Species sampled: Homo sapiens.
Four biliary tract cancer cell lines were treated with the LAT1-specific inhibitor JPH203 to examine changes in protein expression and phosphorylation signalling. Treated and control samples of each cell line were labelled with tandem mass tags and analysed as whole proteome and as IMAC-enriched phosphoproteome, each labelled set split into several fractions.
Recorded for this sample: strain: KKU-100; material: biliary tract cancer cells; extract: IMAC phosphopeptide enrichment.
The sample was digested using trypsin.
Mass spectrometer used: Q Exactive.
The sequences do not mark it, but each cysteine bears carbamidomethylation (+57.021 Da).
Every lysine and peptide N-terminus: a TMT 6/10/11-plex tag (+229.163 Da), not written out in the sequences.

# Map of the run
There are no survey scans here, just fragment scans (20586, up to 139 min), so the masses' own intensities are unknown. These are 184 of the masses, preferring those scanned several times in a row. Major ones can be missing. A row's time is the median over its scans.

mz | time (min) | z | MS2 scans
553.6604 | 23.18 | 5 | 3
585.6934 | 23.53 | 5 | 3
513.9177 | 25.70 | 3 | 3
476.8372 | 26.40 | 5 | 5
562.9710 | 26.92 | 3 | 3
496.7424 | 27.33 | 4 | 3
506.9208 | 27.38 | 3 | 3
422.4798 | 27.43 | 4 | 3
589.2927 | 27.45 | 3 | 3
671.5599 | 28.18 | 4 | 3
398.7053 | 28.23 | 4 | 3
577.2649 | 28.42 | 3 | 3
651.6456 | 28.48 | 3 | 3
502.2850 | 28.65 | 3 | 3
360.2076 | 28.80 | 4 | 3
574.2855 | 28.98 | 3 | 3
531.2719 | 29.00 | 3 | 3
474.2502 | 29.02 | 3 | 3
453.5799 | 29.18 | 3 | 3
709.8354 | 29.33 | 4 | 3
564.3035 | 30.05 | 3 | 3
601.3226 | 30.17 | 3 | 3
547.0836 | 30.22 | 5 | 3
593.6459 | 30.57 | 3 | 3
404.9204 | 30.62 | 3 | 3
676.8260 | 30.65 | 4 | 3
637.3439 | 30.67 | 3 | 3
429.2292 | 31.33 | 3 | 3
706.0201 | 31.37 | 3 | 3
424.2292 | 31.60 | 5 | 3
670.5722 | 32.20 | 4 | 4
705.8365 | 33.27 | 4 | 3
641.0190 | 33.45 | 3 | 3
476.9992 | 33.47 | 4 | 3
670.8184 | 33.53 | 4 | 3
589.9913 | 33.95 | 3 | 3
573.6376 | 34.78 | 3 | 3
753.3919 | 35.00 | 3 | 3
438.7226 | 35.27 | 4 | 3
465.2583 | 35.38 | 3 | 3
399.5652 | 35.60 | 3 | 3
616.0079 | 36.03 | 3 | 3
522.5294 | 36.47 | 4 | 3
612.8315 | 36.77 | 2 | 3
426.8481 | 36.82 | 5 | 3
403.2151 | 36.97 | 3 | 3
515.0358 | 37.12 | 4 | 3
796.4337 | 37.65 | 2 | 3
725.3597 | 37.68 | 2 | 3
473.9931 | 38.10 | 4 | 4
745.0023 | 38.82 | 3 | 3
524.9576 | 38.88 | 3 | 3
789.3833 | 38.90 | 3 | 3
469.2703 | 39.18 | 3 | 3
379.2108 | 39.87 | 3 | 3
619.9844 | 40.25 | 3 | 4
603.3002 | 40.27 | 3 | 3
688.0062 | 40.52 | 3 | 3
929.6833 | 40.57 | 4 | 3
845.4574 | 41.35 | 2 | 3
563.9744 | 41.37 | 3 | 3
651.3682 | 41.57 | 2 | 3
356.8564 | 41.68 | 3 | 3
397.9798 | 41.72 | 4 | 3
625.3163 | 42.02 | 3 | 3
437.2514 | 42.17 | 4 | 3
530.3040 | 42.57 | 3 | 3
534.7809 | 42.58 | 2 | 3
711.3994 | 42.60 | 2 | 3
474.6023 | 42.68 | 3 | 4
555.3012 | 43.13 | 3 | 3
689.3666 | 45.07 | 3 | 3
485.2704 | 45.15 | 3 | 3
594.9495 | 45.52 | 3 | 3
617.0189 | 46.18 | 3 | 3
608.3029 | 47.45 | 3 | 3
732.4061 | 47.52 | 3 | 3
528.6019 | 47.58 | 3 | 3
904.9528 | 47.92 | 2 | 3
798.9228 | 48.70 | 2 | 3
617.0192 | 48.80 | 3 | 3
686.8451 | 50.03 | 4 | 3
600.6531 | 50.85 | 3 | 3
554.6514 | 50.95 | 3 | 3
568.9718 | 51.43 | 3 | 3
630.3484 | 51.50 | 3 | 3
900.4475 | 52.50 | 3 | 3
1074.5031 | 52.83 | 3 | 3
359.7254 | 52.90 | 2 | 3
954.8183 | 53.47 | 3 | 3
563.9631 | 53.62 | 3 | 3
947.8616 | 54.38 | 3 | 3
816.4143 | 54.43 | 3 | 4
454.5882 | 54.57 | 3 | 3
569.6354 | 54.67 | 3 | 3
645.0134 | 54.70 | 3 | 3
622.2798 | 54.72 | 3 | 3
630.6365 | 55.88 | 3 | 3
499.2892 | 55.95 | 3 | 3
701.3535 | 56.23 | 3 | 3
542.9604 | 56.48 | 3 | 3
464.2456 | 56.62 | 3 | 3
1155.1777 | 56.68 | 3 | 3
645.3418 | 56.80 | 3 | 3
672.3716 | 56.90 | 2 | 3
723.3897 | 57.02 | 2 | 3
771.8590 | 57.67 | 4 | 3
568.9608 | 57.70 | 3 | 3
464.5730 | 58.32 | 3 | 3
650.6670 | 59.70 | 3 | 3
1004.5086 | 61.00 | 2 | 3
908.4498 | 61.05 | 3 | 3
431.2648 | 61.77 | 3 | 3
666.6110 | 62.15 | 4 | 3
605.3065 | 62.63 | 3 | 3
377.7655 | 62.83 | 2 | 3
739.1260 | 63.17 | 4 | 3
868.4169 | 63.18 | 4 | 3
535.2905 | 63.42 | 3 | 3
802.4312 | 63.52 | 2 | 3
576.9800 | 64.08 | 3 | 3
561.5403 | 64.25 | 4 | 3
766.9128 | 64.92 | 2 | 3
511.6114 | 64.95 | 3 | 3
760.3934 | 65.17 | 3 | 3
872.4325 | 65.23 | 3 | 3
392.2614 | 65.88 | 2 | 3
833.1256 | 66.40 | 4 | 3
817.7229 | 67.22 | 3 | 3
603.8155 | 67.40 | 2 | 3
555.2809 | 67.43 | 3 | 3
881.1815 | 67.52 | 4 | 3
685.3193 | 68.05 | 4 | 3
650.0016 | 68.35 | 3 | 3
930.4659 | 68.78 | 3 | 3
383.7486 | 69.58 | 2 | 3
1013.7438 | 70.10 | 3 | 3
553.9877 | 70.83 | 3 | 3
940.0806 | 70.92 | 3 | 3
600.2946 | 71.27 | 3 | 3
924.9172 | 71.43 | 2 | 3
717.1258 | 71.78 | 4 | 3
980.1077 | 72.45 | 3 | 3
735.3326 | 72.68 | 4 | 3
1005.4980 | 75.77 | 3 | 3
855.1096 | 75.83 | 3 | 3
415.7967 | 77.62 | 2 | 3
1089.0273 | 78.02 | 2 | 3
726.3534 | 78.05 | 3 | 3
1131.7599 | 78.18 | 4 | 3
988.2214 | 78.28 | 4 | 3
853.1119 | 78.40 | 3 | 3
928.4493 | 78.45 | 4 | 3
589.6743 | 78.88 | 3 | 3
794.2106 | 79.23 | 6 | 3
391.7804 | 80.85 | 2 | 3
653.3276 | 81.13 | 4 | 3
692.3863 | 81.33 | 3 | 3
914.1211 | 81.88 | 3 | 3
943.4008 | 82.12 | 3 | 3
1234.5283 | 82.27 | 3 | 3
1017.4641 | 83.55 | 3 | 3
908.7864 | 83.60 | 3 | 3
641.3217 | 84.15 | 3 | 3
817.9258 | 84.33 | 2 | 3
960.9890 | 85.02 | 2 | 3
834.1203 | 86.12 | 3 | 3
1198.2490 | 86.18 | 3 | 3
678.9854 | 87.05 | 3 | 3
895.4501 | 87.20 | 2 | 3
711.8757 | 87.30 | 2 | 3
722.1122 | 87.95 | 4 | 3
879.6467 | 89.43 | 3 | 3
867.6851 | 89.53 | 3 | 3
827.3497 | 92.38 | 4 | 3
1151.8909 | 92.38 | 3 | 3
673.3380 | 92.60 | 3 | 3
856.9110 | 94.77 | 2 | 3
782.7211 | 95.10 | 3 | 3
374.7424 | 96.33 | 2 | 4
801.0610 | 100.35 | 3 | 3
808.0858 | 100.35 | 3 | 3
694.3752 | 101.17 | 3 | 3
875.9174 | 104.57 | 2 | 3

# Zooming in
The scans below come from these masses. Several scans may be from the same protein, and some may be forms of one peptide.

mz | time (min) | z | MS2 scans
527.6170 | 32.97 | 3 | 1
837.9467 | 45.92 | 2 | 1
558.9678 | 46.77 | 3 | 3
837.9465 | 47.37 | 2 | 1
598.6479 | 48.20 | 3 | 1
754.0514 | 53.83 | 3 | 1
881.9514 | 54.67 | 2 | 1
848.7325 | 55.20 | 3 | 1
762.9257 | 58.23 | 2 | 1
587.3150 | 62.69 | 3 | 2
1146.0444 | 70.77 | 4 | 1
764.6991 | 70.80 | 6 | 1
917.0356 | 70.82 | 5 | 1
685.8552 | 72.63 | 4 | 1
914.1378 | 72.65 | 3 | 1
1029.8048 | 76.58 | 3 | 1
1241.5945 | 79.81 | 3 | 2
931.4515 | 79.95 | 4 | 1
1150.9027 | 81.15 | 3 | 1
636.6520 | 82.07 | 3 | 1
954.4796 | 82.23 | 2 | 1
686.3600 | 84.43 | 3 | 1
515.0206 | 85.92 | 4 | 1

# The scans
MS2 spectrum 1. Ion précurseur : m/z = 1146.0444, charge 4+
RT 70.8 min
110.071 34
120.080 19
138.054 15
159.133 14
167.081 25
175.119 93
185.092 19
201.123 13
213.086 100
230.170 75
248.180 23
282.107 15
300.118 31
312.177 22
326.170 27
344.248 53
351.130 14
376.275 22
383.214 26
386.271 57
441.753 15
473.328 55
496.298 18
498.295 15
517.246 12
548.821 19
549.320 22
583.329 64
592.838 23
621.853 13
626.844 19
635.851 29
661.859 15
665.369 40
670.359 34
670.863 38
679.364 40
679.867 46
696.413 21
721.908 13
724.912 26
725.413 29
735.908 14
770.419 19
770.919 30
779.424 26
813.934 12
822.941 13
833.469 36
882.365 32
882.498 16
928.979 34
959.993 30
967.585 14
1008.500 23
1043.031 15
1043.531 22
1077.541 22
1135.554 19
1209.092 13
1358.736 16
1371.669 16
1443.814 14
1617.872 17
Top candidate: RPPSQSLTSSSLSSPDIFDS[Phospho]PS[Phospho]PEEDKEEHISLAHR [95%]
Fragment assignments: 110.071 imm(H) | 120.080 imm(F) | 167.081 internal-PS-18 | 175.119 y1 | 185.092 internal-PS | 201.123 internal-SL | 213.086 internal-PD | 230.170 intact tag | 282.107 internal-SPD-18 | 300.118 internal-SPD | 312.177 y2 | 326.170 internal-PDI | 383.214 y3 | 386.271 b1 | 441.753 b6^2+ | 496.298 y4 | 498.295 b7^2+ | 548.821 b8^2+ | 549.320 b8^2+ iso1 | 583.329 y5 | 626.844 b10-18^2+ | 635.851 b10^2+ | 670.359 b11-18^2+ | 670.863 b11-18^2+ iso1 | 679.364 b11^2+ | 679.867 b11^2+ iso1 | 696.413 y6 | 724.912 y10^2+ | 725.413 y10^2+ iso1 | 735.908 b12^2+ | 770.419 b13-18^2+ | 770.919 b13-18^2+ iso1 | 779.424 b13^2+ | 813.934 b14-18^2+ | 822.941 b14^2+ | 833.469 y7 | 882.498 b6 | 928.979 b16^2+ | 959.993 y14^2+ | 1043.031 y16-98^2+ | 1043.531 y16-98^2+ iso1

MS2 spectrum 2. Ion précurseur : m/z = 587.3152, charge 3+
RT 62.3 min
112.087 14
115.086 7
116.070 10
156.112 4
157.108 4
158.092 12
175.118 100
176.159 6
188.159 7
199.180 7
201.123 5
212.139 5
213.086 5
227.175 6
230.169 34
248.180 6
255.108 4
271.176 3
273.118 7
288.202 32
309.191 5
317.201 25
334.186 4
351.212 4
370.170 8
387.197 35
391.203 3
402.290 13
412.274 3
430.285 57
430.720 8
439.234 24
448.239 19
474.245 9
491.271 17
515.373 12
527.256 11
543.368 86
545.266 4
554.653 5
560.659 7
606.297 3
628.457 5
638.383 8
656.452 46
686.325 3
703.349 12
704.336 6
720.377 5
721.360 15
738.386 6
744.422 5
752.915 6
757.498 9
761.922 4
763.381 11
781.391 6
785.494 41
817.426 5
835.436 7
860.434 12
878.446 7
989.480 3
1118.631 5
Top candidate: SLLLEPPRGT[Phospho]PDR [99%]
Fragment assignments: 112.087 imm(R-17) | 157.108 y1-18 | 158.092 y1-17 | 175.118 y1 | 199.180 internal-LL-28 | 213.086 internal-PD | 227.175 internal-LL | 230.169 intact tag | 273.118 y2-17 | 317.201 b1 | 351.212 internal-PPR | 370.170 y3-17 | 387.197 y3 | 402.290 a2 | 412.274 b2-18 | 430.285 b2 | 439.234 y8-98^2+ | 515.373 a3 | 527.256 y5-98 | 543.368 b3 | 554.653 prec-98^3+ | 628.457 a4 | 638.383 b10-98^2+ | 656.452 b4 | 744.422 b12-98^2+ | 757.498 a5 | 785.494 b5

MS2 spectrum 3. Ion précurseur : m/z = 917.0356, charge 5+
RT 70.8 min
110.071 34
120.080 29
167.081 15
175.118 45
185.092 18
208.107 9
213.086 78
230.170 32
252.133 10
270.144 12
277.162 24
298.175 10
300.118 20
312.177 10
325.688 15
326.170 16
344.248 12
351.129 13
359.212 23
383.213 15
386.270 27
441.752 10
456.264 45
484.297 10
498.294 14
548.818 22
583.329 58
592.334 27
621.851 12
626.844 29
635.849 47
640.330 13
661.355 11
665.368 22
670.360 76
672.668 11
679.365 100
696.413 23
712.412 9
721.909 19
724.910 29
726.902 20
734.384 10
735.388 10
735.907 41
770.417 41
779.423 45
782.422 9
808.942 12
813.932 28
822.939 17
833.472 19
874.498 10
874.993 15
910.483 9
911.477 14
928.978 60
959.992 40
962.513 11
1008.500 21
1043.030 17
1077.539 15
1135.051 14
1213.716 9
The same neutral mass as scan 1, at another charge and at about the same time. Shared peaks include scan 1's y1, y2, y3, y5, y6, y7, y10^2+ and y14^2+.
Top candidate: RPPSQSLTSSSLSSPDIFDS[Phospho]PS[Phospho]PEEDKEEHISLAHR [99%]
Fragment assignments: 110.071 imm(H) | 120.080 imm(F) | 167.081 internal-PS-18 | 175.118 y1 | 185.092 internal-PS | 213.086 internal-PD | 230.170 intact tag | 300.118 internal-SPD | 312.177 y2 | 326.170 internal-PDI | 383.213 y3 | 386.270 b1 | 441.752 b6^2+ | 498.294 b7^2+ | 548.818 b8^2+ | 583.329 y5 | 592.334 b9^2+ | 626.844 b10-18^2+ | 635.849 b10^2+ | 640.330 y14^3+ | 670.360 b11-18^2+ | 679.365 b11^2+ | 696.413 y6 | 724.910 y10^2+ | 726.902 b12-18^2+ | 735.907 b12^2+ | 770.417 b13-18^2+ | 779.423 b13^2+ | 782.422 y11^2+ | 813.932 b14-18^2+ | 822.939 b14^2+ | 833.472 y7 | 928.978 b16^2+ | 959.992 y14^2+ | 962.513 y8 | 1043.030 y16-98^2+

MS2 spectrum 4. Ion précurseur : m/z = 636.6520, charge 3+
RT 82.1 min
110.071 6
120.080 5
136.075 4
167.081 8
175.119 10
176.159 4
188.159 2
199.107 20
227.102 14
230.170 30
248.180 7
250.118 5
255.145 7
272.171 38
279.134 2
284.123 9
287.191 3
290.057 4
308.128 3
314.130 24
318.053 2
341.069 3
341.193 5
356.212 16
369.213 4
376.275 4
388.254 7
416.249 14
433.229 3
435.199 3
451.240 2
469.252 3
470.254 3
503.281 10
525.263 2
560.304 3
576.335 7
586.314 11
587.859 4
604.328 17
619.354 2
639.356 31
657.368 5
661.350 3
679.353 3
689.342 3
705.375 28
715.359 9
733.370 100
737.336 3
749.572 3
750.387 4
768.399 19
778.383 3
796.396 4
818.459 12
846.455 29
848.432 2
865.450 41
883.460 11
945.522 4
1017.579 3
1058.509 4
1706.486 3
Top candidate: WSTELVPEGLQS[Phospho]PR [99%]
Fragment assignments: 175.119 y1 | 199.107 internal-PE-28 | 227.102 internal-PE | 230.170 intact tag | 255.145 y2-17 | 272.171 y2 | 284.123 internal-PEG | 341.193 y3-98 | 388.254 a1 | 416.249 b1 | 433.229 y8-98^2+ | 469.252 y4-98 | 503.281 b2 | 525.263 internal-PEGLQ | 576.335 a3 | 586.314 b3-18 | 604.328 b3 | 639.356 y6-98 | 705.375 a4 | 715.359 b4-18 | 733.370 b4 | 737.336 y6 | 768.399 y7-98 | 818.459 a5 | 846.455 b5 | 865.450 y8-98 | 945.522 b6

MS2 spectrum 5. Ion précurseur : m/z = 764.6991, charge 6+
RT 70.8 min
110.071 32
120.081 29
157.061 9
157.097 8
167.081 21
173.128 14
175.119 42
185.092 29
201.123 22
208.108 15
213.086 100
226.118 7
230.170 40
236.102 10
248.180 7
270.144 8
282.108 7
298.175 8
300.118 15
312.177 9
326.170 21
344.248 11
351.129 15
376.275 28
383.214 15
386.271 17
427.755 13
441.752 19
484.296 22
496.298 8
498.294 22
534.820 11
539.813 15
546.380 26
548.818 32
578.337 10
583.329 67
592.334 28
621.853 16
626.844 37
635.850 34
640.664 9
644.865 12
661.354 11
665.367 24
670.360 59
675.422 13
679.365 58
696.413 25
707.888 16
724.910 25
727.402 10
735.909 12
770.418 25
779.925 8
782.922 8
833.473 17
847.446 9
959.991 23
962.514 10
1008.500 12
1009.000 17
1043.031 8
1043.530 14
Top candidate: RPPSQSLTSSSLSSPDIFDS[Phospho]PS[Phospho]PEEDKEEHISLAHR picked at isotope +2 [30%] or RPPSQSLTSSSLS[Phospho]SPDIFDSPS[Phospho]PEEDKEEHISLAHR picked at isotope +2 [15%] or RPPSQSLTSSSLSS[Phospho]PDIFDSPS[Phospho]PEEDKEEHISLAHR picked at isotope +2 [15%] or RPPSQSLTSSS[Phospho]LSSPDIFDSPS[Phospho]PEEDKEEHISLAHR picked at isotope +2 [10%]
The fragments leave the site open.
Fragment assignments for the first candidate: 110.071 imm(H) | 120.081 imm(F) | 157.097 internal-PS-28 | 167.081 internal-PS-18 | 173.128 internal-SL-28 | 175.119 y1 | 185.092 internal-PS | 201.123 internal-SL | 213.086 internal-PD | 230.170 intact tag | 282.108 internal-SPD-18 | 300.118 internal-SPD | 312.177 y2 | 326.170 internal-PDI | 383.214 y3 | 386.271 b1 | 441.752 b6^2+ | 496.298 y4 | 498.294 b7^2+ | 539.813 b8-18^2+ | 548.818 b8^2+ | 583.329 y5 | 592.334 b9^2+ | 626.844 b10-18^2+ | 635.850 b10^2+ | 670.360 b11-18^2+ | 679.365 b11^2+ | 696.413 y6 | 724.910 y10^2+ | 735.909 b12^2+ | 770.418 b13-18^2+ | 833.473 y7 | 959.991 y14^2+ | 962.514 y8 | 1043.031 y16-98^2+ | 1043.530 y16-98^2+ iso1

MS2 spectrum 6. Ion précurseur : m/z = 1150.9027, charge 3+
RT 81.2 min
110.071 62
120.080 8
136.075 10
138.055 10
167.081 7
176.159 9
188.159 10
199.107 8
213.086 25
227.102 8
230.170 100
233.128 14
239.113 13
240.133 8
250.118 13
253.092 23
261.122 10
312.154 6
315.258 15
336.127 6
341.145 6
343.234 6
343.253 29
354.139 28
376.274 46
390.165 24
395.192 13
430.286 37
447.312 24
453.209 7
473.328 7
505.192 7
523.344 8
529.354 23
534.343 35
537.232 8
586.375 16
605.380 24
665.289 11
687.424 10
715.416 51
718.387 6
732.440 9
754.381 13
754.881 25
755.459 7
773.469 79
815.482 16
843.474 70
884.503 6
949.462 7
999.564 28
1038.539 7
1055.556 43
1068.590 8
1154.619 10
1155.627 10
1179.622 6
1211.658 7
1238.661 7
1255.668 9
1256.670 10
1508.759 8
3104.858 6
Top candidate: LSVGEQPDVTHDPYEFLQS[Phospho]PEPAASAK [98%]
Fragment assignments: 110.071 imm(H) | 120.080 imm(F) | 136.075 imm(Y) | 199.107 internal-PE-28 | 213.086 internal-PD | 227.102 internal-PE | 230.170 intact tag | 233.128 internal-PY-28 | 239.113 internal-TH | 240.133 internal-PAA | 253.092 internal-HD | 261.122 internal-PY | 312.154 internal-PDV | 315.258 a1 | 336.127 internal-THD-18 | 341.145 internal-QPD | 343.253 b1 | 354.139 internal-THD | 376.274 y1 | 390.165 internal-PYE | 395.192 internal-PEPA | 430.286 b2 | 447.312 y2 | 453.209 internal-DVTH | 505.192 internal-DPYE | 529.354 b3 | 534.343 y3 | 537.232 internal-PYEF | 586.375 b4 | 605.380 y4 | 665.289 internal-PDVTHD | 687.424 a5 | 715.416 b5 | 754.381 b12^2+ | 755.459 y6-18 | 773.469 y6 | 815.482 a6 | 843.474 b6 | 884.503 y7-18 | 999.564 y8 | 1055.556 b8 | 1068.590 y9-98 | 1154.619 b9 | 1155.627 b9 iso1 | 1255.668 b10 | 1256.670 b10 iso1

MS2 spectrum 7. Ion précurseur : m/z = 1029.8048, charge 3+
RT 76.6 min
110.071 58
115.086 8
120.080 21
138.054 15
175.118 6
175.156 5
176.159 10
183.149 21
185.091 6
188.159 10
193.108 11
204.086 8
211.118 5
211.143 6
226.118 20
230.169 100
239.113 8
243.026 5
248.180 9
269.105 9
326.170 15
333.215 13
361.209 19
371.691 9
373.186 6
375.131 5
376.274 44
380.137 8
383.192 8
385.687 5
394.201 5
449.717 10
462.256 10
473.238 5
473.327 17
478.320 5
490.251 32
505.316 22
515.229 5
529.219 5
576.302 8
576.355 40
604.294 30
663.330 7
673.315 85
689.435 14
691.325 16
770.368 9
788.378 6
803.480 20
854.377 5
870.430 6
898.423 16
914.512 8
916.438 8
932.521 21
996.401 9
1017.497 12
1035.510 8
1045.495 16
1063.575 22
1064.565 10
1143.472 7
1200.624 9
Top candidate: MENS[Phospho]PQFPIDGCTTHMENLAEK [99%]
Fragment assignments: 110.071 imm(H) | 120.080 imm(F) | 183.149 internal-PI-28 | 211.118 internal-TH-28 | 211.143 internal-PI | 226.118 internal-PQ | 230.169 intact tag | 239.113 internal-TH | 269.105 internal-HM | 326.170 internal-PID | 333.215 a1 | 361.209 b1 | 373.186 internal-PQF | 375.131 internal-MEN | 376.274 y1 | 383.192 internal-PIDG | 462.256 a2 | 473.238 internal-FPID | 490.251 b2 | 505.316 y2 | 576.302 a3 | 576.355 y3 | 604.294 b3 | 673.315 b4-98 | 689.435 y4 | 770.368 b5-98 | 803.480 y5 | 898.423 b6-98 | 914.512 y6-18 | 932.521 y6 | 996.401 b6 | 1045.495 b7-98 | 1143.472 b7 | 1200.624 y8

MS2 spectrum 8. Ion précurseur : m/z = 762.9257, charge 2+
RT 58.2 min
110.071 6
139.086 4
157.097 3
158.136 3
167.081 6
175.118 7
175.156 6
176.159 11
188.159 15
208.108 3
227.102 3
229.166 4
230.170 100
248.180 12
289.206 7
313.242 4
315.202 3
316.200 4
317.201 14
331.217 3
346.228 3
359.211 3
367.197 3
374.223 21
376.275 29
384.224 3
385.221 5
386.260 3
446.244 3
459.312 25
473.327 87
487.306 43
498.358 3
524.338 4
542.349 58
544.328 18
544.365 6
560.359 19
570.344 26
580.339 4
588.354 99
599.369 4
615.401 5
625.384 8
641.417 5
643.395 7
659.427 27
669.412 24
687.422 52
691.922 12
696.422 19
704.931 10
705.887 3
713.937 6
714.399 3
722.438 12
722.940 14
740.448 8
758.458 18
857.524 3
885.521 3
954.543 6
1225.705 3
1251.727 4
Top candidate: SGLTVPTS[Phospho]PK [80%] or SGLTVPT[Phospho]SPK [20%]
The fragments leave the site open.
Fragment assignments for the first candidate: 230.170 intact tag | 289.206 a1 | 317.201 b1 | 346.228 a2 | 374.223 b2 | 376.275 y1 | 459.312 a3 | 473.327 y2 | 487.306 b3 | 542.349 y3-98 | 560.359 a4 | 570.344 b4-18 | 588.354 b4 | 643.395 y4-98 | 659.427 a5 | 669.412 b5-18 | 687.422 b5 | 713.937 prec-98^2+ | 740.448 y5-98 | 857.524 a7 | 885.521 b7 | 954.543 b8-98

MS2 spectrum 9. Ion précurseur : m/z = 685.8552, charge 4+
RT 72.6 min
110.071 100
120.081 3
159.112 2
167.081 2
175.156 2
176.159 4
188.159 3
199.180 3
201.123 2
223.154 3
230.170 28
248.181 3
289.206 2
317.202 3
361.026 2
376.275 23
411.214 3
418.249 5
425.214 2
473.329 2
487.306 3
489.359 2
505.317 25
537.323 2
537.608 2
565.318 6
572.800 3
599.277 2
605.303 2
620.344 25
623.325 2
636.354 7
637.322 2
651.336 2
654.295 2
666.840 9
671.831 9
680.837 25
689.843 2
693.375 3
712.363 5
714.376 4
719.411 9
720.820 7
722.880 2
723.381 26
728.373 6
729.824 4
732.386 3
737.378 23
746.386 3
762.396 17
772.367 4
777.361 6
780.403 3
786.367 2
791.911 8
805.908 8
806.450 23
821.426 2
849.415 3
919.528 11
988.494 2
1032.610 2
Top candidate: STFAGS[Phospho]PERESIHILSVDEK [98%]
Fragment assignments: 110.071 imm(H) | 120.081 imm(F) | 201.123 internal-SI | 230.170 intact tag | 289.206 a1 | 317.202 b1 | 376.275 y1 | 418.249 b2 | 487.306 y2-18 | 505.317 y2 | 537.323 a3 | 565.318 b3 | 572.800 b9-98^2+ | 599.277 internal-PERES | 620.344 y3 | 636.354 b4 | 637.322 b10-98^2+ | 680.837 b11-98^2+ | 693.375 b5 | 712.363 internal-PERESI | 719.411 y4 | 720.820 b11-18^2+ | 729.824 b11^2+ | 737.378 b12-98^2+ | 762.396 b6-98 | 777.361 b12-18^2+ | 786.367 b12^2+ | 805.908 b13-98^2+ | 806.450 y5 | 919.528 y6 | 988.494 b8-98 | 1032.610 y7

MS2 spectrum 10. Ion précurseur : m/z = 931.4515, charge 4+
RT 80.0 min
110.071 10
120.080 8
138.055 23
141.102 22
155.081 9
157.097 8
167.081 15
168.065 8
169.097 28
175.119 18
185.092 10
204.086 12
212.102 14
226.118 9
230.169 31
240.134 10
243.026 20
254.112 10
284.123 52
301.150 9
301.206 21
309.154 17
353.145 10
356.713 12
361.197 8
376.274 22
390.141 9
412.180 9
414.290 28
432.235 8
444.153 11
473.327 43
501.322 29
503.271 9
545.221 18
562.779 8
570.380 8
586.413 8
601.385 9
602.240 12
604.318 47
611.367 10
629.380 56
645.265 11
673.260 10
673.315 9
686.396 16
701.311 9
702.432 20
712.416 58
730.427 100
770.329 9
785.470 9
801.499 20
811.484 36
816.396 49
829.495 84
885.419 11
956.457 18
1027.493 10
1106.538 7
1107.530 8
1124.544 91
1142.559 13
Top candidate: ALSQTVPSSGTNGVSLPADCTGAVPAAS[Phospho]PDTAAWR picked at isotope +1 [55%] or ALSQTVPSSGTN[Deamidated]GVSLPADCTGAVPAAS[Phospho]PDTAAWR [35%]
Deamidation and a 13C precursor both add about 1 Da.
Fragment assignments for the first candidate: 141.102 internal-PA-28 | 157.097 internal-GV | 167.081 internal-PS-18 | 169.097 internal-PA | 175.119 y1 | 185.092 internal-PS | 230.169 intact tag | 240.134 internal-PAA | 284.123 internal-PAD | 301.206 b1 | 361.197 y2 | 390.141 internal-CTGA | 414.290 b2 | 432.235 y3 | 444.153 internal-PADC | 473.327 a3 | 501.322 b3 | 503.271 y4 | 562.779 y11-98^2+ | 601.385 a4 | 604.318 y5 | 611.367 b4-18 | 629.380 b4 | 702.432 a5 | 712.416 b5-18 | 730.427 b5 | 801.499 a6 | 811.484 b6-18 | 816.396 y7 | 829.495 b6 | 885.419 y8-98 | 956.457 y9-98 | 1027.493 y10-98 | 1124.544 y11-98

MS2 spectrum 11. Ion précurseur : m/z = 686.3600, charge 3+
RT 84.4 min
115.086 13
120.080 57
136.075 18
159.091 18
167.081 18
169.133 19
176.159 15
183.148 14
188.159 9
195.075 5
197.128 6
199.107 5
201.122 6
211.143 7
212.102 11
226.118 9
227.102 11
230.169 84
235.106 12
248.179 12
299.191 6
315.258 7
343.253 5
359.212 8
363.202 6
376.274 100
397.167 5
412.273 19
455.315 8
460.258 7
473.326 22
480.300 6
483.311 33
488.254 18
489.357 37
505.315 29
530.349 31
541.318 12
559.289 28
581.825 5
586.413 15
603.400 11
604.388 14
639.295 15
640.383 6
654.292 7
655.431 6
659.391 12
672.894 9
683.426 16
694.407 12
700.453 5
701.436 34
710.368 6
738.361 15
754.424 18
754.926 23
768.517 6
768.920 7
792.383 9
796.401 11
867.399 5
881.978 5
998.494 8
Top candidate: S[Phospho]IEVENDFLPVEK [99%]
Fragment assignments: 120.080 imm(F) | 230.169 intact tag | 376.274 y1 | 397.167 b1 | 412.273 b2-98 | 505.315 y2 | 541.318 b3-98 | 604.388 y3 | 639.295 b3 | 640.383 b4-98 | 683.426 y4-18 | 701.436 y4 | 710.368 a4 | 738.361 b4 | 867.399 b5 | 998.494 b7-98

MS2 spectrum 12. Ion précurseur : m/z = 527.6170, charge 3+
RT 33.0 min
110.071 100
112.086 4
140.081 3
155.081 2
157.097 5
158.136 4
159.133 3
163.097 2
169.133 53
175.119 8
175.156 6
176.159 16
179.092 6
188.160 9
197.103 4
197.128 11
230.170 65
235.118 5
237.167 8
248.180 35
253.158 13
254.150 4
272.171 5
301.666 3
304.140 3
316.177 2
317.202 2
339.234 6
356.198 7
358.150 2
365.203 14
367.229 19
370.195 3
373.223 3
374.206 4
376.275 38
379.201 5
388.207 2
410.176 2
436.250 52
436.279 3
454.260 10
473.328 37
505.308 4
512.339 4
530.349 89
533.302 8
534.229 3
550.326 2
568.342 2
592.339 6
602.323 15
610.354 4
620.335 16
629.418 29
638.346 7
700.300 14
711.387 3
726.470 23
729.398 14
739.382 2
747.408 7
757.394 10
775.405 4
Top candidate: HS[Phospho]PSHPVGPK [90%] or HSPS[Phospho]HPVGPK [10%]
The fragments leave the site open.
Fragment assignments for the first candidate: 110.071 imm(H) | 155.081 internal-GP | 157.097 internal-VG | 169.133 internal-PV-28 | 197.128 internal-PV | 230.170 intact tag | 235.118 internal-HP | 237.167 y2^2+ | 254.150 internal-PVG | 339.234 a1 | 367.229 b1 | 376.275 y1 | 379.201 b5-98^2+ | 436.250 b2-98 | 473.328 y2 | 512.339 y3-18 | 530.349 y3 | 533.302 b3-98 | 534.229 b2 | 620.335 b4-98 | 629.418 y4 | 700.300 b4-18 | 726.470 y5 | 757.394 b5-98

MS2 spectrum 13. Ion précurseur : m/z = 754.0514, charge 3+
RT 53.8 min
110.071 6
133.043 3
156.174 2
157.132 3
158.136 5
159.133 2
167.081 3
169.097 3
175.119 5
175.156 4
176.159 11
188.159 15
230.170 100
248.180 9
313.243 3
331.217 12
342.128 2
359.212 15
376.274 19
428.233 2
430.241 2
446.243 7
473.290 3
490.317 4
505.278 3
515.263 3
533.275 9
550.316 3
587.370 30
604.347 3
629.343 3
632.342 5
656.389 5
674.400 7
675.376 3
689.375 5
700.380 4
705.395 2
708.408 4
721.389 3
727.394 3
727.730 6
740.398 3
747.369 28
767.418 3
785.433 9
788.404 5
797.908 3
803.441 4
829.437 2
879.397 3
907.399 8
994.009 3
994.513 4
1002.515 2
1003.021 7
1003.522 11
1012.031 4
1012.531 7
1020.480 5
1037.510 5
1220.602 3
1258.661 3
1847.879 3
Top candidate: ESSVDCLKES[Phospho]PNK [99%]
Fragment assignments: 133.043 imm(C(cam)) | 230.170 intact tag | 331.217 a1 | 359.212 b1 | 376.274 y1 | 428.233 b2-18 | 446.243 b2 | 473.290 y2-17 | 490.317 y2 | 505.278 a3 | 515.263 b3-18 | 533.275 b3 | 587.370 y3 | 604.347 a4 | 632.342 b4 | 656.389 y4-98 | 689.375 b8^2+ | 708.408 y8-98^2+ | 721.389 prec-98^3+ | 747.369 b5 | 785.433 y5-98 | 788.404 b10-98^2+ | 907.399 b6 | 1020.480 b7

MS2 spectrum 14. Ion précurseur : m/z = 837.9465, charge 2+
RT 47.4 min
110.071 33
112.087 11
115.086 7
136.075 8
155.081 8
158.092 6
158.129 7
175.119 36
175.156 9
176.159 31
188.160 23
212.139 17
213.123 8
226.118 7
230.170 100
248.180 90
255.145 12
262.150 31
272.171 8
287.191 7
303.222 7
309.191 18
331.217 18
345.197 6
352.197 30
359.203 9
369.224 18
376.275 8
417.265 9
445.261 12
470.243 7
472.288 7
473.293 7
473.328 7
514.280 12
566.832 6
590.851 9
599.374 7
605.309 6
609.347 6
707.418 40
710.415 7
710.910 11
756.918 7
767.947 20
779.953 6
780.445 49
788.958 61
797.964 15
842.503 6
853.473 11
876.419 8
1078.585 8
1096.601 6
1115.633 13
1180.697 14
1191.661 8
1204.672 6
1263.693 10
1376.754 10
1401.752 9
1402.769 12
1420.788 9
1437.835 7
Top candidate: TNS[Phospho]LSRPGALPPR [70%] or TNSLS[Phospho]RPGALPPR [25%]
The fragments leave the site open.
Fragment assignments for the first candidate: 112.087 imm(R-17) | 158.092 y1-17 | 175.119 y1 | 226.118 internal-PGA | 230.170 intact tag | 255.145 y2-17 | 272.171 y2 | 303.222 a1 | 331.217 b1 | 352.197 y3-17 | 369.224 y3 | 417.265 a2 | 445.261 b2 | 514.280 b3-98 | 566.832 y11-98^2+ | 707.418 y7 | 788.958 prec-98^2+

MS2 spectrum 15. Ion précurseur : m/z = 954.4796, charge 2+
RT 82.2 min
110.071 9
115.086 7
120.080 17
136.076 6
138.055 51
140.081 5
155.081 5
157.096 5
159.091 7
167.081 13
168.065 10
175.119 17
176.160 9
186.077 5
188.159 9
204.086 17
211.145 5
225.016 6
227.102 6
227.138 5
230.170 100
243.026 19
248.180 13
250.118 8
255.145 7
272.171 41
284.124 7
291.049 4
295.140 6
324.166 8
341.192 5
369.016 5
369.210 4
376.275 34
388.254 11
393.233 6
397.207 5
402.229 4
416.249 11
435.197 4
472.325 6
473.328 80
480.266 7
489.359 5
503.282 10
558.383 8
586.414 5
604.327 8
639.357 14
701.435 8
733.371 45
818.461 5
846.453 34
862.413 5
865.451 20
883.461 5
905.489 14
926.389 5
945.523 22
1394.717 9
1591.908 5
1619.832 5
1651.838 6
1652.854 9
The same neutral mass as scan 4, in a different charge state and at about the same time. Recurring here: that scan's b1, b2, b3, b4, b5, b6, y1 and y2.
Top candidate: WSTELVPEGLQS[Phospho]PR [99%]
Fragment assignments: 159.091 imm(W) | 175.119 y1 | 230.170 intact tag | 255.145 y2-17 | 272.171 y2 | 284.124 internal-PEG | 341.192 y3-98 | 388.254 a1 | 397.207 internal-PEGL | 416.249 b1 | 503.282 b2 | 604.327 b3 | 639.357 y6-98 | 733.371 b4 | 818.461 a5 | 846.453 b5 | 865.451 y8-98 | 905.489 prec-98^2+ | 945.523 b6 | 1394.717 y13-98

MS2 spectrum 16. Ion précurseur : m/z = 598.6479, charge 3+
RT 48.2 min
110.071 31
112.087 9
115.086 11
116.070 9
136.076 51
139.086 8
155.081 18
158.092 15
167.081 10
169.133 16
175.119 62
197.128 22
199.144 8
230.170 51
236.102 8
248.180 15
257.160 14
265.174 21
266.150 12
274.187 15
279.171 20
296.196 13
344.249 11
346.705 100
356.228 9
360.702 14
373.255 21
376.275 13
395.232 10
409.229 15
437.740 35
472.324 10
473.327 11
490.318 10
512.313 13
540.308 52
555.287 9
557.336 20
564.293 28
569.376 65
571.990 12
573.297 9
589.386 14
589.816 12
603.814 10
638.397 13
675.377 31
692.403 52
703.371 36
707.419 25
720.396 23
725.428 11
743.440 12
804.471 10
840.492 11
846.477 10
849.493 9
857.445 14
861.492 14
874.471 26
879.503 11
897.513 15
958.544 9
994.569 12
Top candidate: RGNYPGPSS[Phospho]PVVVR [95%]
Fragment assignments: 112.087 imm(R-17) | 136.076 imm(Y) | 155.081 internal-PG | 158.092 y1-17 | 169.133 internal-PV-28 | 175.119 y1 | 197.128 internal-PV | 199.144 internal-VV | 230.170 intact tag | 257.160 y2-17 | 274.187 y2 | 279.171 b3^2+ | 296.196 internal-PVV | 356.228 y3-17 | 360.702 b4^2+ | 373.255 y3 | 409.229 b5^2+ | 437.740 b6^2+ | 472.324 y4 | 540.308 b3-17 | 557.336 b3 | 564.293 b9-98^2+ | 569.376 y5 | 638.397 y6-98 | 692.403 a4 | 703.371 b4-17 | 720.396 b4 | 725.428 y7-98 | 846.477 a6 | 857.445 b6-17 | 874.471 b6 | 879.503 y9-98

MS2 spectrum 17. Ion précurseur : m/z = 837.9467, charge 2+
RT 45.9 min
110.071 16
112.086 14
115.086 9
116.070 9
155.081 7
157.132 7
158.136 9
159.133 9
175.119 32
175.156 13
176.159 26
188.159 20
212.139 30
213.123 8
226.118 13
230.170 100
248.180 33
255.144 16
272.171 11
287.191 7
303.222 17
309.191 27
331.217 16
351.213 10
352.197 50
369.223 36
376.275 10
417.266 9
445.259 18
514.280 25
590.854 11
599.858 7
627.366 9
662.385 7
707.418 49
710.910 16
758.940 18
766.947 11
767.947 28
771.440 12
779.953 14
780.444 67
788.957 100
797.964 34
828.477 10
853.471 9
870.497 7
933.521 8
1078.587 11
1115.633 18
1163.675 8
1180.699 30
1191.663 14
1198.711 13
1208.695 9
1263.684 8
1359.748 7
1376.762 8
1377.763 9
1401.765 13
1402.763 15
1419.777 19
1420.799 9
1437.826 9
Top candidate: TNS[Phospho]LSRPGALPPR [95%]
Fragment assignments: 112.086 imm(R-17) | 175.119 y1 | 226.118 internal-PGA | 230.170 intact tag | 255.144 y2-17 | 272.171 y2 | 303.222 a1 | 331.217 b1 | 351.213 y3-18 | 352.197 y3-17 | 369.223 y3 | 417.266 a2 | 445.259 b2 | 514.280 b3-98 | 627.366 b4-98 | 707.418 y7 | 788.957 prec-98^2+ | 870.497 b6-98 | 933.521 y9-17 | 1208.695 b10-98

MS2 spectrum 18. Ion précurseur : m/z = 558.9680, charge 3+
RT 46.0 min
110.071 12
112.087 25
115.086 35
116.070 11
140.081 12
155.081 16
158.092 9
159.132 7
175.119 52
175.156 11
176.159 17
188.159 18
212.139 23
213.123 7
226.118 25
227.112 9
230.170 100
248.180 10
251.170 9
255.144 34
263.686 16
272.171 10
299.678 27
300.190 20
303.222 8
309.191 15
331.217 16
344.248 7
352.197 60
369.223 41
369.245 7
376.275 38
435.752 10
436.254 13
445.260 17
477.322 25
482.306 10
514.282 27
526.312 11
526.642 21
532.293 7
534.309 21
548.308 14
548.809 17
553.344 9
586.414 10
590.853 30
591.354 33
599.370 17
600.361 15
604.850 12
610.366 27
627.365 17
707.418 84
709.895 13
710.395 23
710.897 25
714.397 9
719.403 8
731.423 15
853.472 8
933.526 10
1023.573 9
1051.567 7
Same neutral mass as scan 17, at another charge and at about the same time. A modification may sit on another residue here, which would move the fragments between the two sites. The peaks in common include scan 17's b1, b2, y1, y2, y3 and y7.
Top candidate: TNSLS[Phospho]RPGALPPR [55%] or TNS[Phospho]LSRPGALPPR [45%]
The fragments leave the site open.
Fragment assignments for the first candidate: 112.087 imm(R-17) | 158.092 y1-17 | 175.119 y1 | 226.118 internal-PGA | 230.170 intact tag | 255.144 y2-17 | 272.171 y2 | 303.222 a1 | 331.217 b1 | 352.197 y3-17 | 369.223 y3 | 435.752 b6-98^2+ | 436.254 internal-PGALP | 445.260 b2 | 482.306 y4 | 514.282 b3-18 | 526.312 prec-98^3+ | 532.293 b3 | 548.308 b9-98^2+ | 548.809 b9-98^2+ iso1 | 553.344 y5 | 604.850 b10-98^2+ | 610.366 y6 | 627.365 b4-18 | 707.418 y7 | 714.397 b5-98

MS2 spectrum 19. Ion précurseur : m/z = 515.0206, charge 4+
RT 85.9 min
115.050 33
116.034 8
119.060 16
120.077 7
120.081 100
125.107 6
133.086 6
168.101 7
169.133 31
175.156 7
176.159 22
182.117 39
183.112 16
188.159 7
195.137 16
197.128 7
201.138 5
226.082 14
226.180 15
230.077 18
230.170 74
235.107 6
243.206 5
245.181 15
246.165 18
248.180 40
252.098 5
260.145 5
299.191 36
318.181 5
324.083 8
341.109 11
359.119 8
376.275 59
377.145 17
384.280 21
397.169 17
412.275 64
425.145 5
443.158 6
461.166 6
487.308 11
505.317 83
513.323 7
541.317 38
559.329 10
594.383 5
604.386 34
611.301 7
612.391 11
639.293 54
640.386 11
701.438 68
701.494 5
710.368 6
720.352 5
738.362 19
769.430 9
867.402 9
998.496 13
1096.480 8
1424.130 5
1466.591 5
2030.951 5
Same neutral mass as scan 11, at another charge. The peaks in common include that scan's b1, b3, b4, b5, y1, y2, y3 and y4.
Top candidate: S[Phospho]IEVENDFLPVEK [99%]
Fragment assignments: 120.081 imm(F) | 169.133 internal-PV-28 | 197.128 internal-PV | 230.077 internal-ND | 230.170 intact tag | 341.109 internal-END-18 | 359.119 internal-END | 376.275 y1 | 377.145 internal-NDF | 397.169 b1 | 412.275 b2-98 | 487.308 y2-18 | 505.317 y2 | 541.317 b3-98 | 604.386 y3 | 611.301 a3 | 639.293 b3 | 640.386 b4-98 | 701.438 y4 | 710.368 a4 | 720.352 b4-18 | 738.362 b4 | 769.430 b5-98 | 867.402 b5 | 998.496 b7-98 | 1096.480 b7

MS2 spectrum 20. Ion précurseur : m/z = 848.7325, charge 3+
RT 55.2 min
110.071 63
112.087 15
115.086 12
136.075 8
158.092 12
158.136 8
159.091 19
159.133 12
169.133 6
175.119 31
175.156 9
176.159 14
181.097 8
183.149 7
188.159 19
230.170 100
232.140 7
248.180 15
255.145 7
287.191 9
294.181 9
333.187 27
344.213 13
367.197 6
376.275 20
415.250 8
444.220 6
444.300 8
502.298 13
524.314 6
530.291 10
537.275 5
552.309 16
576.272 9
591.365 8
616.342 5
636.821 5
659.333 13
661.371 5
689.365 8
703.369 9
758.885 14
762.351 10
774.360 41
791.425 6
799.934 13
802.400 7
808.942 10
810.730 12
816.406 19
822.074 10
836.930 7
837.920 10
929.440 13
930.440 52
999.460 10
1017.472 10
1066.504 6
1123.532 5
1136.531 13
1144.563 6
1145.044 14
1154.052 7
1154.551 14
Top candidate: GGWEDCKRS[Phospho]PAWNETGR [99%]
Fragment assignments: 112.087 imm(R-17) | 158.092 y1-17 | 159.091 imm(W) | 175.119 y1 | 230.170 intact tag | 232.140 y2 | 287.191 b1 | 333.187 y3 | 344.213 b2 | 444.220 y4-18 | 502.298 a3 | 530.291 b3 | 576.272 y5 | 659.333 b4 | 758.885 b9-98^2+ | 762.351 y6 | 774.360 b5 | 836.930 y12-98^2+ | 930.440 y8 | 999.460 y9-98

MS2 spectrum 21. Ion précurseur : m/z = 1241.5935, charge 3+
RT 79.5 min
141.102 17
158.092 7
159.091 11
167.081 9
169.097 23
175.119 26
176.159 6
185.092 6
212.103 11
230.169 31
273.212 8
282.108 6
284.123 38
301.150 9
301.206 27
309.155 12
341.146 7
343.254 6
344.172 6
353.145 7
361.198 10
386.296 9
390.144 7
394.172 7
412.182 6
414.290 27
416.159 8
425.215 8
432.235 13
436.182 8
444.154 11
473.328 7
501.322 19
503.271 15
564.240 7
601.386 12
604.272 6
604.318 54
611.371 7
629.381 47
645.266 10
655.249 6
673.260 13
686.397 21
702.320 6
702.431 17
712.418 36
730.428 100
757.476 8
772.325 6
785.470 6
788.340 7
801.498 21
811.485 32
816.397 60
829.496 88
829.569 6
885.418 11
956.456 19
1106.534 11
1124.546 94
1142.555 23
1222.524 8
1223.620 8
Top candidate: ALSQTVPSSGTNGVSLPADCTGAVPAAS[Phospho]PDTAAWR picked at isotope +1 [90%]
Fragment assignments: 141.102 internal-PA-28 | 158.092 y1-17 | 159.091 imm(W) | 167.081 internal-PS-18 | 169.097 internal-PA | 175.119 y1 | 185.092 internal-PS | 230.169 intact tag | 273.212 a1 | 284.123 internal-PAD | 301.206 b1 | 344.172 y2-17 | 361.198 y2 | 386.296 a2 | 390.144 internal-CTGA | 414.290 b2 | 432.235 y3 | 444.154 internal-PADC | 473.328 a3 | 501.322 b3 | 503.271 y4 | 601.386 a4 | 604.318 y5 | 611.371 b4-18 | 629.381 b4 | 702.320 y6-17 | 702.431 a5 | 712.418 b5-18 | 730.428 b5 | 801.498 a6 | 811.485 b6-18 | 816.397 y7 | 829.496 b6 | 885.418 y8-98 | 956.456 y9-98 | 1124.546 y11-98 | 1222.524 y11 | 1223.620 y12-98

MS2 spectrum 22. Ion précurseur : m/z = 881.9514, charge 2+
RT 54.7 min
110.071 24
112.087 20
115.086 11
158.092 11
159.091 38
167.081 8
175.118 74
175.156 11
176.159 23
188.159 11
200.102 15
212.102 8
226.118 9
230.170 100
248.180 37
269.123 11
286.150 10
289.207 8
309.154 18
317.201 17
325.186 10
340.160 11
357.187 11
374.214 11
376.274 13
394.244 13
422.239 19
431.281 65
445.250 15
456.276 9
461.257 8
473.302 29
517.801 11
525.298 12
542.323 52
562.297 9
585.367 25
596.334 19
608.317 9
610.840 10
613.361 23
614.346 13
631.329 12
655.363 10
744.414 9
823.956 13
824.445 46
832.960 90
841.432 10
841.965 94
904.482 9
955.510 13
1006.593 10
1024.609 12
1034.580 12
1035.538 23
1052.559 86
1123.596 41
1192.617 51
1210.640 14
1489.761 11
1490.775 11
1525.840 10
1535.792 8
Top candidate: SRS[Phospho]APPNLWAAQR [99%]
Fragment assignments: 112.087 imm(R-17) | 158.092 y1-17 | 159.091 imm(W) | 175.118 y1 | 200.102 internal-AQ | 212.102 internal-PN | 230.170 intact tag | 286.150 y2-17 | 289.207 a1 | 309.154 internal-PPN | 317.201 b1 | 325.186 internal-PNL | 357.187 y3-17 | 374.214 y3 | 422.239 internal-PPNL | 445.250 y4 | 456.276 b2-17 | 461.257 b7-98^2+ | 473.302 b2 | 517.801 b8-98^2+ | 542.323 b3-98 | 562.297 y10^2+ | 608.317 internal-PPNLW | 610.840 b9-98^2+ | 613.361 b4-98 | 631.329 y5 | 744.414 y6 | 832.960 prec-98^2+ | 841.432 y7-17 | 955.510 y8 | 1035.538 y9-17 | 1052.559 y9 | 1123.596 y10 | 1192.617 y11-98

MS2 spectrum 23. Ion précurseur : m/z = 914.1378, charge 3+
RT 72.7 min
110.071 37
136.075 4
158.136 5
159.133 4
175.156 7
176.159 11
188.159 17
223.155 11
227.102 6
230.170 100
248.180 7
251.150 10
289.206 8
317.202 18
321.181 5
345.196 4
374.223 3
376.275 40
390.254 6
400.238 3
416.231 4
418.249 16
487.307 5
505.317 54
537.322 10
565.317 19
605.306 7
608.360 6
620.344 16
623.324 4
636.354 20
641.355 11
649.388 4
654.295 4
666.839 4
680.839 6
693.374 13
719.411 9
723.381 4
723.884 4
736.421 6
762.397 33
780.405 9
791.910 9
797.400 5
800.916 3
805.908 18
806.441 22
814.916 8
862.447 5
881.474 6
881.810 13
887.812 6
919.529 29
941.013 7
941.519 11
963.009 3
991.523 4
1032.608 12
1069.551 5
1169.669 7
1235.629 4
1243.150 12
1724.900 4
The same neutral mass as scan 9, in a different charge state and at about the same time. Shared peaks include scan 9's b5, y1, y2, y3, y4, y5, y6 and y7.
Top candidate: STFAGS[Phospho]PERESIHILSVDEK [80%] or STFAGSPERES[Phospho]IHILSVDEK [20%]
The fragments leave the site open.
Fragment assignments for the first candidate: 110.071 imm(H) | 223.155 internal-IH-28 | 227.102 internal-PE | 230.170 intact tag | 251.150 internal-IH | 289.206 a1 | 317.202 b1 | 376.275 y1 | 390.254 a2 | 400.238 b2-18 | 418.249 b2 | 487.307 y2-18 | 505.317 y2 | 537.322 a3 | 565.317 b3 | 608.360 a4 | 620.344 y3 | 636.354 b4 | 680.839 b11-98^2+ | 693.374 b5 | 719.411 y4 | 762.397 b6-98 | 805.908 b13-98^2+ | 806.441 y5 | 862.447 b14-98^2+ | 881.474 prec-98^3+ | 881.810 prec-98^3+ iso1 | 919.529 y6 | 941.013 y14^2+ | 941.519 y14^2+ iso1 | 1032.608 y7 | 1069.551 b18-98^2+ | 1169.669 y8

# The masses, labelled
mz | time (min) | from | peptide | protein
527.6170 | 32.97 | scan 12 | HS[Phospho]PSHPVGPK (site uncertain) | TNRC6B
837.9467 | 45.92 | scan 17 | TNS[Phospho]LSRPGALPPR | SH3KBP1
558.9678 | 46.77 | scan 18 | TNSLS[Phospho]RPGALPPR (site uncertain) | SH3KBP1
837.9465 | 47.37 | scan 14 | TNS[Phospho]LSRPGALPPR (site uncertain) | SH3KBP1
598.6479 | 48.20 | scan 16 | RGNYPGPSS[Phospho]PVVVR | MYO9A
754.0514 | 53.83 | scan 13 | ESSVDCLKES[Phospho]PNK | MYO9A
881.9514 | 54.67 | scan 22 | SRS[Phospho]APPNLWAAQR | BAD
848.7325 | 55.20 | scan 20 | GGWEDCKRS[Phospho]PAWNETGR | TNRC6B
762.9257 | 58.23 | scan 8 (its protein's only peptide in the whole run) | SGLTVPTS[Phospho]PK (site uncertain) | PDCD4 (rests on one peptide)
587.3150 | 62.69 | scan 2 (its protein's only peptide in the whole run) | SLLLEPPRGT[Phospho]PDR | KLHL22 (rests on one peptide)
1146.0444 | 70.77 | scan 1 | RPPSQSLTSSSLSSPDIFDS[Phospho]PS[Phospho]PEEDKEEHISLAHR | SH3KBP1
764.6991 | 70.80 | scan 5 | RPPSQSLTSSSLSSPDIFDS[Phospho]PS[Phospho]PEEDKEEHISLAHR picked at isotope +2 (only a guess) | SH3KBP1, if the peptide is right
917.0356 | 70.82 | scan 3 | RPPSQSLTSSSLSSPDIFDS[Phospho]PS[Phospho]PEEDKEEHISLAHR | SH3KBP1
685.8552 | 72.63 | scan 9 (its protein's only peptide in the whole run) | STFAGS[Phospho]PERESIHILSVDEK | CWF19L2 (rests on one peptide)
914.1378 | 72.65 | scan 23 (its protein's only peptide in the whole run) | STFAGS[Phospho]PERESIHILSVDEK (site uncertain) | CWF19L2 (rests on one peptide)
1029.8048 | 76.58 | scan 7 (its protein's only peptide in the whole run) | MENS[Phospho]PQFPIDGCTTHMENLAEK | CNNM4 (rests on one peptide)
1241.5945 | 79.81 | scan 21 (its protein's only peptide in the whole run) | ALSQTVPSSGTNGVSLPADCTGAVPAAS[Phospho]PDTAAWR picked at isotope +1 | RANBP3 (rests on one peptide)
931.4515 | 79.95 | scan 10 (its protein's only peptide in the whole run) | ALSQTVPSSGTNGVSLPADCTGAVPAAS[Phospho]PDTAAWR picked at isotope +1 (uncertain) | RANBP3 (rests on one peptide)
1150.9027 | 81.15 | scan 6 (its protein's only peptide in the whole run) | LSVGEQPDVTHDPYEFLQS[Phospho]PEPAASAK | BRD9 (rests on one peptide)
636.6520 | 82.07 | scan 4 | WSTELVPEGLQS[Phospho]PR | MYO9A
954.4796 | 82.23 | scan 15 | WSTELVPEGLQS[Phospho]PR | MYO9A
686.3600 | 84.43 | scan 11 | S[Phospho]IEVENDFLPVEK | SH3KBP1
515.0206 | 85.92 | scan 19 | S[Phospho]IEVENDFLPVEK | SH3KBP1

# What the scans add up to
- Scans 1, 3, 11, 14, 17, 18 and 19: 3 peptides of SH3 domain-containing kinase-binding protein 1 (SH3KBP1, Q96B97). These scans cover residues 230-242, 408-420 and 490-525 of its 665 residues. Scan 5 may belong here too.
- Scans 4, 13, 15 and 16: 3 peptides of Unconventional myosin-IXa (MYO9A, B2RTY4). These scans cover residues 1221-1233, 1306-1319 and 2286-2299 of its 2548 residues.
- Scans 12 and 20: 2 peptides of Trinucleotide repeat-containing gene 6B protein (TNRC6B, Q9UPQ9). These scans cover residues 795-811 and 1335-1344 of its 1833 residues.